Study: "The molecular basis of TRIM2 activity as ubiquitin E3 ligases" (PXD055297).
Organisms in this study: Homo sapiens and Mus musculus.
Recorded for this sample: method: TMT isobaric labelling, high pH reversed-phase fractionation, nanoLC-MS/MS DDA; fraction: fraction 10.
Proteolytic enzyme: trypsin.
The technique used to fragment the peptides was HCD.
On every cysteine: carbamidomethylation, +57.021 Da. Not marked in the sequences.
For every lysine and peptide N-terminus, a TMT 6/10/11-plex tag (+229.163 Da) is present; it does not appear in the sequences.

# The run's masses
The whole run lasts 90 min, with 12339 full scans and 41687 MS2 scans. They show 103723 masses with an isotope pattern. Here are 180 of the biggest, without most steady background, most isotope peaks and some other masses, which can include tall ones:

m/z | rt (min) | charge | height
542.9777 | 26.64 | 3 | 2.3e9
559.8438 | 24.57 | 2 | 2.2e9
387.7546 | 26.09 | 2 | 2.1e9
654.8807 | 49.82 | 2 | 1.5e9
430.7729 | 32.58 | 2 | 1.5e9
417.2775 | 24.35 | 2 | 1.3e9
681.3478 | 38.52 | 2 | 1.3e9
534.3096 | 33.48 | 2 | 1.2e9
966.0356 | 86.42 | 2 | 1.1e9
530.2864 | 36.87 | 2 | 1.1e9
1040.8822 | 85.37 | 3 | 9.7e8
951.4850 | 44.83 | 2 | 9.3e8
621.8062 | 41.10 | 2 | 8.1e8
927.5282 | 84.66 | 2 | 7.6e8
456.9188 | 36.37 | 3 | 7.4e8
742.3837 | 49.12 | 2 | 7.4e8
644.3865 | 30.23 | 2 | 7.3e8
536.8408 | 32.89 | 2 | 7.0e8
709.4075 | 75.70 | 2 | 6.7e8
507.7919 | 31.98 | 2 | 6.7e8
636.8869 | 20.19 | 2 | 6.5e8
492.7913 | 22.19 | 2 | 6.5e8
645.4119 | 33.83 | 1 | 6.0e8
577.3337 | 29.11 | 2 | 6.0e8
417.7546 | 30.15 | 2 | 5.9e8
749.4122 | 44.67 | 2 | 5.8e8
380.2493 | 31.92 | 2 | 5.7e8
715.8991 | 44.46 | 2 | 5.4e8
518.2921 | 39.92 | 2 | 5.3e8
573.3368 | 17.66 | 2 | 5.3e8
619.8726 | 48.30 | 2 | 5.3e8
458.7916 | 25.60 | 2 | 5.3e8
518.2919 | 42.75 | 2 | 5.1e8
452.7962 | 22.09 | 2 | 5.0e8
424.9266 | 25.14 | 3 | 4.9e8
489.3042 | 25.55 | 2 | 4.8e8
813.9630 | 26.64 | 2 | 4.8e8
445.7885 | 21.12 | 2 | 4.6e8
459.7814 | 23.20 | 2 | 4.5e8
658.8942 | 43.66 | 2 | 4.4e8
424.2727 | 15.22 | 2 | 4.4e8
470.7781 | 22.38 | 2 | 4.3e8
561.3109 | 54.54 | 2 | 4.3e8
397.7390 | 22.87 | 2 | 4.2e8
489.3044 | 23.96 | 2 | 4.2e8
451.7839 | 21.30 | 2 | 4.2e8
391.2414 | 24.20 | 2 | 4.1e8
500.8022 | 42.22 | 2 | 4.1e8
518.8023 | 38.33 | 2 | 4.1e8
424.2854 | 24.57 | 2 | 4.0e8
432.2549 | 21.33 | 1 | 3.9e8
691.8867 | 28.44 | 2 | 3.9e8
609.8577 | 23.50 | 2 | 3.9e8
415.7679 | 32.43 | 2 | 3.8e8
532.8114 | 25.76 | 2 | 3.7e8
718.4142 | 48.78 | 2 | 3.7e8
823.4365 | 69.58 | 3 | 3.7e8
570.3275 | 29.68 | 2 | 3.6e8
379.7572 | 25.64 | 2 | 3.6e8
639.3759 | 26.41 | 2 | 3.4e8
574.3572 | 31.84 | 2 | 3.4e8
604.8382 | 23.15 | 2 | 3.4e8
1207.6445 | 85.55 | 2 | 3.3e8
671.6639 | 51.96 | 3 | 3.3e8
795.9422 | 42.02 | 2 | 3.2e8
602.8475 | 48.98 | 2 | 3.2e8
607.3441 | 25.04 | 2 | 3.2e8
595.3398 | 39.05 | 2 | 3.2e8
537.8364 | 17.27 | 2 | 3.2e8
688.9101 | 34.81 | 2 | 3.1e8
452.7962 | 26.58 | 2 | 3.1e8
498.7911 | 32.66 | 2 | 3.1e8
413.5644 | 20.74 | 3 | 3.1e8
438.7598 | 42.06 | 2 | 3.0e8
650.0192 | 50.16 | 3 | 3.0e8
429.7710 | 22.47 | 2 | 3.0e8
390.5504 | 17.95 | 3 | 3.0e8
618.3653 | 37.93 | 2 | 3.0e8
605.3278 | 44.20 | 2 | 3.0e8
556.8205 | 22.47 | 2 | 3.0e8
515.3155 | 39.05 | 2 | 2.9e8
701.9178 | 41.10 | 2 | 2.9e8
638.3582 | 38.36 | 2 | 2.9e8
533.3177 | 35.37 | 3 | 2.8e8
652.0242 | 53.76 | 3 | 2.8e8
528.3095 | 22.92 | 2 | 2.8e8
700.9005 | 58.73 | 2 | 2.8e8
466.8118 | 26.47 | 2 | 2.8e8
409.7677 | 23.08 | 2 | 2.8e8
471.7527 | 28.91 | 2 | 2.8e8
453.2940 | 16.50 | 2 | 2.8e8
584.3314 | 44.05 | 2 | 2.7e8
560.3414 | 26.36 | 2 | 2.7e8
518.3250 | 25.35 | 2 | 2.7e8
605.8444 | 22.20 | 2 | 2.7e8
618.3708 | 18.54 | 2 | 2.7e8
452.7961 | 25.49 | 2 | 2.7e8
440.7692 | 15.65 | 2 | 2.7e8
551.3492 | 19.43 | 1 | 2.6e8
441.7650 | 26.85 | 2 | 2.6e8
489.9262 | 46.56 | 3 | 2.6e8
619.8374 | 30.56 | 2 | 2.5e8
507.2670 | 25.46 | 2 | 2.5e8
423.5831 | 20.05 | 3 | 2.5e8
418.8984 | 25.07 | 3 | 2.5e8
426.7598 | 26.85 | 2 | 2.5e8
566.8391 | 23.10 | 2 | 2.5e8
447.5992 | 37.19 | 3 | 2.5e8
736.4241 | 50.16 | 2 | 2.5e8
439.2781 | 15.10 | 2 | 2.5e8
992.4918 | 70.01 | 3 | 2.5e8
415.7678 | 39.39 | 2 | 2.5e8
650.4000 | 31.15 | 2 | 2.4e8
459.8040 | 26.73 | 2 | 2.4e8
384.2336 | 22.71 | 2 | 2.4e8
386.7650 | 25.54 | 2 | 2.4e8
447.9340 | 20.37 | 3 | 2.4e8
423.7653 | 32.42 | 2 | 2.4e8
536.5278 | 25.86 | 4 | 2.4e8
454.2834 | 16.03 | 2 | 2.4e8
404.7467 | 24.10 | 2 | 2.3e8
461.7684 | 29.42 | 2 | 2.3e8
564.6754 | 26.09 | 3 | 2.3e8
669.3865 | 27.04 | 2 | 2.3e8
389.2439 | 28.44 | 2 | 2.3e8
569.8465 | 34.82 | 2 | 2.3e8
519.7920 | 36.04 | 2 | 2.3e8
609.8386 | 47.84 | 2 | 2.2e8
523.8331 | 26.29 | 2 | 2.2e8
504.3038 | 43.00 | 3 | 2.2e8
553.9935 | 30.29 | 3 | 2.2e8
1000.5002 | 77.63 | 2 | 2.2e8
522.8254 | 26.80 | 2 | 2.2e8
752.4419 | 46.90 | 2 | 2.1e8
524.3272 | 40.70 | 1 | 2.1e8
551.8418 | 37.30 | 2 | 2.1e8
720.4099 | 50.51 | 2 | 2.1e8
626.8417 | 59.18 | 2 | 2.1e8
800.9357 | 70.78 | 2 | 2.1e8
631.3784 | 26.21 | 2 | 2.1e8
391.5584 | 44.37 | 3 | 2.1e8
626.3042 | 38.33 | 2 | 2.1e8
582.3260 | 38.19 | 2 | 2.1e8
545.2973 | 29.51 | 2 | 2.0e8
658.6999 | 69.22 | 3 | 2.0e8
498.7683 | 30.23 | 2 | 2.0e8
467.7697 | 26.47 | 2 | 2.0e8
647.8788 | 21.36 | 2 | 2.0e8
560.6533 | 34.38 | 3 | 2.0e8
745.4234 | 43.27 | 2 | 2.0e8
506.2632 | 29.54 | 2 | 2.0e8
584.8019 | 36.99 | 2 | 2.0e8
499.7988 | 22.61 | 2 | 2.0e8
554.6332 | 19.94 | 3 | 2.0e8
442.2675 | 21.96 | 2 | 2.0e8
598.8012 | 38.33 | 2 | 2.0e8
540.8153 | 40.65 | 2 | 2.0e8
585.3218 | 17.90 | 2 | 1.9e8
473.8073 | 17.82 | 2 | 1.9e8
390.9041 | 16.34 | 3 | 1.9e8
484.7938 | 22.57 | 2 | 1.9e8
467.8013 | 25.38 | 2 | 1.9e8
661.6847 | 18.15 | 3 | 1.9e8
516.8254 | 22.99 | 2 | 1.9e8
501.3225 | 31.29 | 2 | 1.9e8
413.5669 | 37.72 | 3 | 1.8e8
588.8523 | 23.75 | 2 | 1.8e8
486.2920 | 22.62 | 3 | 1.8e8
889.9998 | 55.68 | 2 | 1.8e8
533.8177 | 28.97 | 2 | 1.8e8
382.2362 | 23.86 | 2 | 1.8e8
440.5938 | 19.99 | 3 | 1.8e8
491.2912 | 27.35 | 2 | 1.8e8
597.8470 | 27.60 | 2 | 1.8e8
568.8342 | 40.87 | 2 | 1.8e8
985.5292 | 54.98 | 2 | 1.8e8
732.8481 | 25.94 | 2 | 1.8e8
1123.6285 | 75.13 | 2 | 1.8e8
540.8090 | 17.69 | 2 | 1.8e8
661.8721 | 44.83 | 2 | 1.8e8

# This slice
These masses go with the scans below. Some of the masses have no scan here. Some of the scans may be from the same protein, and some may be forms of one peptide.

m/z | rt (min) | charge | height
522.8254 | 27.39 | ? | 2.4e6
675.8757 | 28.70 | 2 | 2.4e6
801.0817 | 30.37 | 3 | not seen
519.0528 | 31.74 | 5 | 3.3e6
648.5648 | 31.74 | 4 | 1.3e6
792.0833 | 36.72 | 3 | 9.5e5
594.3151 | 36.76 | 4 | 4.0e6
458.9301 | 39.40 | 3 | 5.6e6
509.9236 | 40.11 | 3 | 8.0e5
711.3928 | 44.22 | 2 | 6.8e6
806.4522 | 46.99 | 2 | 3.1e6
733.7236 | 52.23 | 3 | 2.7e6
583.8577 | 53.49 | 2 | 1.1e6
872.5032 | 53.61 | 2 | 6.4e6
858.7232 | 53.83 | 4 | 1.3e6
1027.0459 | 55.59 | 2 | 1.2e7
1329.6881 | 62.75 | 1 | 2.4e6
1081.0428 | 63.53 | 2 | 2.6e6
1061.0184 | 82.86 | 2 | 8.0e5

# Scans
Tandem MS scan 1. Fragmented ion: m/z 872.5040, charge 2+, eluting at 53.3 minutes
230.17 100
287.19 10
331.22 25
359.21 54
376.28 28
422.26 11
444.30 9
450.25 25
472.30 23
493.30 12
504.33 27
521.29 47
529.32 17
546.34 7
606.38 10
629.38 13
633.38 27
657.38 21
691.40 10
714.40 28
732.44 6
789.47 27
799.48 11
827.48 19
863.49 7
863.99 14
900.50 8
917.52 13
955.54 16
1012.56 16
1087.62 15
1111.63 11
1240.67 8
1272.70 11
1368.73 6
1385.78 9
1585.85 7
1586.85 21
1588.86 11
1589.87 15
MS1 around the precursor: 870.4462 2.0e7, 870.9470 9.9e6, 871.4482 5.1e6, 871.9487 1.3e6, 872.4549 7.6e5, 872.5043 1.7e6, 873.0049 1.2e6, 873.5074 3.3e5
Candidates:
* ELGQGLQGVEQK [firm]
Interpreted peaks:
y1: 376.28
y2: 504.33
y3: 633.38
y4: 732.44
y5: 789.47
y6: 917.52
y8: 1087.62
y10: 1272.70
y11: 1385.78
b1: 359.21
b2: 472.30
b3: 529.32
b4: 657.38
b5: 714.40
b6: 827.48
b7: 955.54
b8: 1012.56
b9: 1111.63
b10: 1240.67
b11: 1368.73
y6-NH3: 900.50
y6-H2O(2+): 450.25
a1: 331.22
a2: 444.30
a4: 629.38
a6: 799.48
precursor-H2O(2+): 863.49
precursor-NH3(2+): 863.99
tag ion: 230.17

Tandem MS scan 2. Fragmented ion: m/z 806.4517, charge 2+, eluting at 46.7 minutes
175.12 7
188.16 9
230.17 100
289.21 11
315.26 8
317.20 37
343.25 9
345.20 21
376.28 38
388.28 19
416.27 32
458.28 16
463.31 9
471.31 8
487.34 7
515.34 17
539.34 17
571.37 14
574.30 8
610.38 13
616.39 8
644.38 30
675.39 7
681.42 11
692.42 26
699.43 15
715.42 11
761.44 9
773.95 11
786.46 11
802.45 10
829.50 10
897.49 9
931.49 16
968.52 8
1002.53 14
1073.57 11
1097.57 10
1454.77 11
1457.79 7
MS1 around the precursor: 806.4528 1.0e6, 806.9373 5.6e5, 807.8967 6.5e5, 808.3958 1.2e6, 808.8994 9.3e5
Candidates:
* SVVEASEAAYK [firm]
Interpreted peaks:
y1: 376.28
y2: 539.34
y3: 610.38
y4: 681.42
y6: 897.49
y7: 968.52
y8: 1097.57
b1: 317.20
b2: 416.27
b3: 515.34
b4: 644.38
b5: 715.42
b6: 802.45
b7: 931.49
b8: 1002.53
b9: 1073.57
a1: 289.21
a2: 388.28
a3: 487.34
a4: 616.39
tag ion: 230.17

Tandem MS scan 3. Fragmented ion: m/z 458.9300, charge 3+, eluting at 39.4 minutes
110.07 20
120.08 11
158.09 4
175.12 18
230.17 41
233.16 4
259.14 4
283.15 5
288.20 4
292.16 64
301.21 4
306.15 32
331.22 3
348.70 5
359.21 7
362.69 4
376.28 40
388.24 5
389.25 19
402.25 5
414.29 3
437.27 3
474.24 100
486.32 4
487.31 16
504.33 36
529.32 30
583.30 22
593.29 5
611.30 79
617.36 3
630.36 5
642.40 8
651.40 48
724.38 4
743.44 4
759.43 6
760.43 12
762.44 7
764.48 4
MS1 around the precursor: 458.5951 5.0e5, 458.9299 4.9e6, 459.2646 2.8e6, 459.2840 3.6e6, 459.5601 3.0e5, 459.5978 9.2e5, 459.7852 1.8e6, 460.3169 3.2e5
Candidates:
* EDHIFQK [firm]
Interpreted peaks:
y1: 376.28
y2: 504.33
y3: 651.40
y4: 764.48
b1: 359.21
b2: 474.24
b3: 611.30
b3(2+): 306.15
b4: 724.38
b4(2+): 362.69
y2-H2O: 486.32
y2-NH3: 487.31
b3-H2O: 593.29
a1: 331.22
a3: 583.30
imm(H): 110.07
imm(F): 120.08
tag ion: 230.17

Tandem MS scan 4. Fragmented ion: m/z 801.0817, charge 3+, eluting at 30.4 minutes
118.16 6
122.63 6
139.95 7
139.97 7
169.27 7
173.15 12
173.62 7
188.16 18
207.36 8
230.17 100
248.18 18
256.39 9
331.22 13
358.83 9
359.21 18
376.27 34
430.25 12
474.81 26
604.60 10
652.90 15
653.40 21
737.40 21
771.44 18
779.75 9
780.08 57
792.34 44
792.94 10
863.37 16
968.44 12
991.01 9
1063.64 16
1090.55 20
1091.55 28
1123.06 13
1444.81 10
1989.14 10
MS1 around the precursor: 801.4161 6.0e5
Candidates:
* EACSDAM[Oxidation]SGAIDTNKK [firm]
Interpreted peaks:
y1: 376.27
y4(2+): 474.81
y5: 1063.64
y8(2+): 652.90
b1: 359.21
b2: 430.25
b5: 792.34
b6: 863.37
a1: 331.22
precursor-CH4SO(3+): 779.75
tag ion: 230.17
y8(2+)+i: 653.40

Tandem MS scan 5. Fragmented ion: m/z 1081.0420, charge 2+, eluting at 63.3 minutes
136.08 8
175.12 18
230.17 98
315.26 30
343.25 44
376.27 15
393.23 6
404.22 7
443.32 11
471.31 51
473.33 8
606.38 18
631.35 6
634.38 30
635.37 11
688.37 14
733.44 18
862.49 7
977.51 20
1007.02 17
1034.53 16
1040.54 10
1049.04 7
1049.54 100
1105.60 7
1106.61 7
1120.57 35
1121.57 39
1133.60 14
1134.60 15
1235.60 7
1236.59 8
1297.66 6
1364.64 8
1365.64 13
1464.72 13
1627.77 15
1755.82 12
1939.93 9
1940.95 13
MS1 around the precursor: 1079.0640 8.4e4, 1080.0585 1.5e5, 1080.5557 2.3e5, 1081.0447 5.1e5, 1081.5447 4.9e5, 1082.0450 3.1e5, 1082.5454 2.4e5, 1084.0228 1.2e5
Candidates:
* LQYVEDGVYSM[Oxidation]QVASAR [firm]
Interpreted peaks:
y1: 175.12
y4: 404.22
y6: 631.35
b1: 343.25
b2: 471.31
b3: 634.38
b4: 733.44
b5: 862.49
b6: 977.51
b7: 1034.53
b8: 1133.60
y11-CH4SO: 1120.57
y12-CH4SO: 1235.60
y13-CH4SO: 1364.64
a1: 315.26
a2: 443.32
a3: 606.38
a8: 1105.60
precursor-CH4SO(2+): 1049.04
imm(Y): 136.08
tag ion: 230.17
a8+i: 1106.61
y11-CH4SO+i: 1121.57
b8+i: 1134.60
y12-CH4SO+i: 1236.59
y13-CH4SO+i: 1365.64

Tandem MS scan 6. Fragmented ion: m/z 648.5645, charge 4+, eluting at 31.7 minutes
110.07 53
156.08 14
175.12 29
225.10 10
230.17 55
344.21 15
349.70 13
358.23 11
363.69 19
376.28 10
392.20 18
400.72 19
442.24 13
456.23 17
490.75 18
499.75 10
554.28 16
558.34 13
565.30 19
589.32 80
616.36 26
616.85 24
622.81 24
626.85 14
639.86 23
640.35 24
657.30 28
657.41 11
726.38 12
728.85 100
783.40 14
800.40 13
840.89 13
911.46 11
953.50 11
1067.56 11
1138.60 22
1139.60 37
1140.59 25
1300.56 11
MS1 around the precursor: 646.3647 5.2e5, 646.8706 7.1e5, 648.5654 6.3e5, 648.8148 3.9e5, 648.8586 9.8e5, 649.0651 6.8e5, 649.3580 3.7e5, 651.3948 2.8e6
Candidates:
* LMDHGQSHPDDKDMYSTR [firm]
Interpreted peaks:
y1: 175.12
y5: 657.30
y7(2+): 565.30
y8(2+): 622.81
y10(2+): 728.85
y12(2+): 840.89
b3: 589.32
b4: 726.38
b4(2+): 363.69
b5: 783.40
b5(2+): 392.20
b6: 911.46
b6(2+): 456.23
b7(2+): 499.75
b7-H2O(2+): 490.75
internal SH: 225.10
internal PDDKD: 800.40
imm(H): 110.07
tag ion: 230.17

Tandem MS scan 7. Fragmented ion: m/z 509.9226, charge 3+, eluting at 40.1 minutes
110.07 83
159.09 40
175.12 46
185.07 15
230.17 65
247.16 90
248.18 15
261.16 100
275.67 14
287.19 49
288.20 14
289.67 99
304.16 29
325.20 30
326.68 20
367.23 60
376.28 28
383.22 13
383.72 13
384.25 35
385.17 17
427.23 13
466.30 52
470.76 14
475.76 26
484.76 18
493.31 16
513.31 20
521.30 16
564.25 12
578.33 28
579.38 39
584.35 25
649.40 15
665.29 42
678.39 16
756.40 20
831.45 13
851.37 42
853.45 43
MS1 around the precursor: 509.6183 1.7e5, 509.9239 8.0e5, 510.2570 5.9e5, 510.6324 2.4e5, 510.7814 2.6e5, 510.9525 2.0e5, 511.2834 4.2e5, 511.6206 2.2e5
Candidates:
* GPHGVWTMEER [firm]
Interpreted peaks:
y1: 175.12
y2: 304.16
y4: 564.25
y5: 665.29
y6: 851.37
b1: 287.19
b2: 384.25
b3: 521.30
b3(2+): 261.16
b4: 578.33
b4(2+): 289.67
a3: 493.31
imm(H): 110.07
imm(W): 159.09
tag ion: 230.17

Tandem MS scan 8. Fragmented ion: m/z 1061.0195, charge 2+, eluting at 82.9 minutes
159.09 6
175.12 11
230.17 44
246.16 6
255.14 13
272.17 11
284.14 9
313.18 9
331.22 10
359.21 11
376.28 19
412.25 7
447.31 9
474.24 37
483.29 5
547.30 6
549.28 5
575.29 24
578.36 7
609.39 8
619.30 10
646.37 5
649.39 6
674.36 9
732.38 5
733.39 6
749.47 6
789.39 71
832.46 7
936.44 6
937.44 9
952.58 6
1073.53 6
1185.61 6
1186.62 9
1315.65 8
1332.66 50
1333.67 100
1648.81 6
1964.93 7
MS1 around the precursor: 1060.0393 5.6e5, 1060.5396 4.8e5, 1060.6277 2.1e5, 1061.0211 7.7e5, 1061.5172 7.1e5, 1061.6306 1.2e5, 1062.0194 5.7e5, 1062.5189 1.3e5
Candidates:
* EDTVDPWLWSNNYPR [firm]
Interpreted peaks:
y1: 175.12
y2: 272.17
y4: 549.28
y7: 936.44
y10: 1332.66
b1: 359.21
b2: 474.24
b3: 575.29
b4: 674.36
b5: 789.39
b8: 1185.61
y2-NH3: 255.14
y10-NH3: 1315.65
a1: 331.22
a3: 547.30
internal PW: 284.14
imm(W): 159.09
tag ion: 230.17

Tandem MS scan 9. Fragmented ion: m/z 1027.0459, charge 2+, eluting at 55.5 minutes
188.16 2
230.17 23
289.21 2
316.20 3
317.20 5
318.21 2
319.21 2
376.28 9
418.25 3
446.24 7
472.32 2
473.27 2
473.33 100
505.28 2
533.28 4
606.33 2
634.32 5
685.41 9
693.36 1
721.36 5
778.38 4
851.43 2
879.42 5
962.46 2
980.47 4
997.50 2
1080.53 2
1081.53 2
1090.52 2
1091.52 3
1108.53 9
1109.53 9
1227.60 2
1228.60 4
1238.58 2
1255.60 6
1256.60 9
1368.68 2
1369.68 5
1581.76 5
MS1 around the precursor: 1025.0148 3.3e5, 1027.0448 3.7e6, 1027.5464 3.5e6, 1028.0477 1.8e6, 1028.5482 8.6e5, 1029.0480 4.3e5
Candidates:
* SESTSGTTQFIPDPK [firm]
Interpreted peaks:
y1: 376.28
y2: 473.33
y4: 685.41
b1: 317.20
b2: 446.24
b3: 533.28
b4: 634.32
b5: 721.36
b6: 778.38
b7: 879.42
b8: 980.47
b9: 1108.53
b10: 1255.60
b11: 1368.68
b8-H2O: 962.46
b9-H2O: 1090.52
a1: 289.21
a2: 418.25
a3: 505.28
a4: 606.33
a5: 693.36
a7: 851.43
a9: 1080.53
a10: 1227.60
tag ion: 230.17
a9+i: 1081.53
b9-H2O+i: 1091.52
b9+i: 1109.53
b10+i: 1256.60

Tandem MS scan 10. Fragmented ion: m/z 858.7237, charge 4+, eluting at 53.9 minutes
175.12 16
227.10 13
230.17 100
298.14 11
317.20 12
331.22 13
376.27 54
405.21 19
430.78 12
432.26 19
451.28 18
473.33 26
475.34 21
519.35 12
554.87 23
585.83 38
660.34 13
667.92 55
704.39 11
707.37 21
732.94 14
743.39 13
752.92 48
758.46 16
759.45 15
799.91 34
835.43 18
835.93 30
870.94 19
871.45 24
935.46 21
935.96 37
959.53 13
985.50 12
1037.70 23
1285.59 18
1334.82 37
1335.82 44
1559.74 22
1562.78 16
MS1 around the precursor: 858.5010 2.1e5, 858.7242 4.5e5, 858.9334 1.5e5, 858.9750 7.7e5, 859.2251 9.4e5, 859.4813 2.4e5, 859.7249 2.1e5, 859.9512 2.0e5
Candidates:
* AENKPGDENANAAEVEPEAPLVVRPK [good]
Interpreted peaks:
y1: 376.27
y2: 473.33
y7: 1037.70
y7(2+): 519.35
y8(2+): 554.87
y10: 1334.82
y10(2+): 667.92
b4(2+): 451.28
b7(2+): 585.83
b9(2+): 707.37
b11(2+): 799.91
b12(2+): 835.43
b13(2+): 870.94
b14(2+): 935.46
internal EP: 227.10
internal PEA: 298.14
tag ion: 230.17
b12(2+)+i: 835.93
b13(2+)+i: 871.45
b14(2+)+i: 935.96
y10+i: 1335.82

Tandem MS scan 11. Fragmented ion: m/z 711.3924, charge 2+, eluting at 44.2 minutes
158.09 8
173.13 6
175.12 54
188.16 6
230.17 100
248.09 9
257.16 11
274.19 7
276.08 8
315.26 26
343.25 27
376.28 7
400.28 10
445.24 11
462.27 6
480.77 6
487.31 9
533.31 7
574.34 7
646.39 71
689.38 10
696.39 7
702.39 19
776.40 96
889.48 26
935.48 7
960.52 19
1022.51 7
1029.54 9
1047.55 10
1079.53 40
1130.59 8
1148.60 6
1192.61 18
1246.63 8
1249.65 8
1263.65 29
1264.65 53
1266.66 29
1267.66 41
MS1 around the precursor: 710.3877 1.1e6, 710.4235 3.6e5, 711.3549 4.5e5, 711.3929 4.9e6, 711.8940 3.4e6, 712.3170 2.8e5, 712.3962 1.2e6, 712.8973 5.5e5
Candidates:
* LGSSSDLASTVR [firm]
Interpreted peaks:
y1: 175.12
y2: 274.19
y4: 462.27
y5: 533.31
y6: 646.39
y9: 935.48
y10: 1022.51
y11: 1079.53
b1: 343.25
b2: 400.28
b3: 487.31
b4: 574.34
b6: 776.40
b7: 889.48
b8: 960.52
b9: 1047.55
b10: 1148.60
y1-NH3: 158.09
y2-NH3: 257.16
y4-NH3: 445.24
b9-H2O: 1029.54
b10-H2O: 1130.59
a1: 315.26
precursor-H2O(2+): 702.39
tag ion: 230.17

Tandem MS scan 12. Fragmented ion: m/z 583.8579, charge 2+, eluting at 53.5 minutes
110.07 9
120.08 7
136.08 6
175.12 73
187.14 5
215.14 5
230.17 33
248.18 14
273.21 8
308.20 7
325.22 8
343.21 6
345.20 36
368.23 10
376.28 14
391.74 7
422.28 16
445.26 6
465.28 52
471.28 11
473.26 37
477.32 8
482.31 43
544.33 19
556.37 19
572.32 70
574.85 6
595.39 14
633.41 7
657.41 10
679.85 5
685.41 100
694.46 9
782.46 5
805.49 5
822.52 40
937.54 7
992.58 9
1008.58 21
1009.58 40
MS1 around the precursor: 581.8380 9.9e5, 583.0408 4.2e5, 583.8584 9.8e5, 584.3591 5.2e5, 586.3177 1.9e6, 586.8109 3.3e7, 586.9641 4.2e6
Candidates:
* DQVLPPLR [firm]
Interpreted peaks:
y1: 175.12
y4: 482.31
y5: 595.39
y6: 694.46
y7: 822.52
b1: 345.20
b2: 473.26
b3: 572.32
b4: 685.41
b5: 782.46
y3-NH3: 368.23
y4-NH3: 465.28
y7-NH3: 805.49
a2: 445.26
a3: 544.33
a4: 657.41
precursor-H2O(2+): 574.85
internal LPP: 308.20
tag ion: 230.17

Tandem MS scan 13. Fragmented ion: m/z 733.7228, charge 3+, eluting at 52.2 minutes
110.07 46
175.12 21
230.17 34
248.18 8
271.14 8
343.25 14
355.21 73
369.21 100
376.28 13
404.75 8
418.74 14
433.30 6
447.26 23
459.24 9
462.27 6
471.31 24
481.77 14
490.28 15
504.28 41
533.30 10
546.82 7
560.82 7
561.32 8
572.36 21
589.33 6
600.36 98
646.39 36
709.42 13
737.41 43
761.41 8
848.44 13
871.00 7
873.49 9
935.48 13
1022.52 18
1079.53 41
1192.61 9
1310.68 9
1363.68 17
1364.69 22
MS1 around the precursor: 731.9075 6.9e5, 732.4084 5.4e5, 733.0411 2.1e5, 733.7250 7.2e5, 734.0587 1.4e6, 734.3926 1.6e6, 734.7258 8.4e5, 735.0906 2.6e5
Against scan 11, the neutral mass is about 777.38 Da heavier. Shared peaks include that scan's b1, y1, y4, y5, y6, y9, y10 and y11.
Candidates:
* LQEHVGNLGSSSDLASTVR [firm]
Interpreted peaks:
y1: 175.12
y4: 462.27
y5: 533.30
y6: 646.39
y7: 761.41
y8: 848.44
y9: 935.48
y10: 1022.52
y11: 1079.53
y12: 1192.61
y14: 1363.68
b1: 343.25
b2: 471.31
b3: 600.36
b4: 737.41
b4(2+): 369.21
b5(2+): 418.74
b6(2+): 447.26
b7(2+): 504.28
b8(2+): 560.82
b9(2+): 589.33
y9-H2O(2+): 459.24
a3: 572.36
a4: 709.42
internal VGN: 271.14
imm(H): 110.07
tag ion: 230.17
b8(2+)+i: 561.32
y14+i: 1364.69

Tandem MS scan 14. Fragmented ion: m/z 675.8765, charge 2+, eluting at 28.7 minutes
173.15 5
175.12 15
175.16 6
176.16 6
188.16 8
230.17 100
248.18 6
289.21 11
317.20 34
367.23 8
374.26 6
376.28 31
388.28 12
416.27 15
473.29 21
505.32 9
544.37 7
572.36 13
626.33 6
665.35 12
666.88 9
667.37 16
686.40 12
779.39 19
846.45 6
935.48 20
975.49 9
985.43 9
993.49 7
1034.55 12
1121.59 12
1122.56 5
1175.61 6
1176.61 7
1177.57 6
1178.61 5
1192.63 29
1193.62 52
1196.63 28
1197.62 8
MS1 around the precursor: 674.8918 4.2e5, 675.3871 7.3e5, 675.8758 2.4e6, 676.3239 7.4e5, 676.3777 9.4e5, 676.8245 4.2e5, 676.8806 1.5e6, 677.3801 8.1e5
Candidates:
* SVGVNCEK [firm]
Interpreted peaks:
y1: 376.28
y2: 505.32
y3: 665.35
y4: 779.39
y6: 935.48
y7: 1034.55
b1: 317.20
b2: 416.27
b3: 473.29
b4: 572.36
b5: 686.40
b7: 975.49
a1: 289.21
a2: 388.28
a4: 544.37
tag ion: 230.17

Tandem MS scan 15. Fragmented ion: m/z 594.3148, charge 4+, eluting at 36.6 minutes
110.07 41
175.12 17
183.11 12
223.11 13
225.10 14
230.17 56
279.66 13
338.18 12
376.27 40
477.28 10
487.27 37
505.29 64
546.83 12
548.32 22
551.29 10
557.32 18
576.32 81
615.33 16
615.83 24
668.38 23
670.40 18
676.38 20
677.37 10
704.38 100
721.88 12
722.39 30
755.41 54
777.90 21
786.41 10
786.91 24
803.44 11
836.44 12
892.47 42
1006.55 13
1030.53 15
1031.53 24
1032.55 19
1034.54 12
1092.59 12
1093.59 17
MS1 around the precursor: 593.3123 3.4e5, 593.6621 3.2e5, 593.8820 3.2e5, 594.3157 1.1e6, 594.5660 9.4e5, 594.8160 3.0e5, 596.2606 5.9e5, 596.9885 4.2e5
Candidates:
* TSSAQVEGGVHSLHSYEK [firm]
Interpreted peaks:
y1: 376.27
y3: 668.38
y4: 755.41
y5: 892.47
y7: 1092.59
y8(2+): 615.33
y11(2+): 721.88
b3: 505.29
b4: 576.32
b5: 704.38
b6: 803.44
b3-H2O: 487.27
a3: 477.28
a4: 548.32
a5: 676.38
internal HS: 225.10
internal HSL: 338.18
imm(H): 110.07
tag ion: 230.17
y8(2+)+i: 615.83

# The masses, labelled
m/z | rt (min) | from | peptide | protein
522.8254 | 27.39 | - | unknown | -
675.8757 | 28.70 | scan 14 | SVGVNCEK | Gprasp1
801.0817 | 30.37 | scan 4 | EACSDAM[Oxidation]SGAIDTNKK | Gprasp1
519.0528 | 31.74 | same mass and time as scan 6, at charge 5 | LMDHGQSHPDDKDMYSTR | Apool
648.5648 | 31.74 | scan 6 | LMDHGQSHPDDKDMYSTR | Apool
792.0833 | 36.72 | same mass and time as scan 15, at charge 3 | TSSAQVEGGVHSLHSYEK | Impdh2
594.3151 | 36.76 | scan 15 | TSSAQVEGGVHSLHSYEK | Impdh2
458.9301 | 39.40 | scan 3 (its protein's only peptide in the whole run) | EDHIFQK | Pdcd2 (rests on one peptide)
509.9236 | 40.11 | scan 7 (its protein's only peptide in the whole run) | GPHGVWTMEER | Sirt6 (rests on one peptide)
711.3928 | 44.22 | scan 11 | LGSSSDLASTVR | Ckap4
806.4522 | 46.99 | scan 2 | SVVEASEAAYK | Ywhah
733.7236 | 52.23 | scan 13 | LQEHVGNLGSSSDLASTVR | Ckap4
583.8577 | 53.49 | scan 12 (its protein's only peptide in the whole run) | DQVLPPLR | Ric8b (rests on one peptide)
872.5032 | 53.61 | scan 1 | ELGQGLQGVEQK | Ckap4
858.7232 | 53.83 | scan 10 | AENKPGDENANAAEVEPEAPLVVRPK | Gprasp1
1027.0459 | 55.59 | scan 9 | SESTSGTTQFIPDPK | Apool
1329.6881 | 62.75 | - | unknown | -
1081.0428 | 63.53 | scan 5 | LQYVEDGVYSM[Oxidation]QVASAR | Ckap4
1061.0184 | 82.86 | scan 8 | EDTVDPWLWSNNYPR | Gprasp1

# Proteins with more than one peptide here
- Scans 1, 5, 11 and 13: 4 peptides of Cytoskeleton-associated protein 4 (Ckap4, Q8BMK4). These scans cover residues 129-140, 393-409 and 431-449 of its 575 residues.
- Scans 4, 8, 10 and 14: 4 peptides of G-protein coupled receptor-associated sorting protein 1 (Gprasp1, Q5U4C1). These scans cover residues 14-39, 336-351, 530-537 and 696-710 of its 1347 residues.
- Scans 6 and 9: 2 peptides of MICOS complex subunit Mic27 (Apool, Q78IK4). These scans cover residues 232-264 of its 265 residues.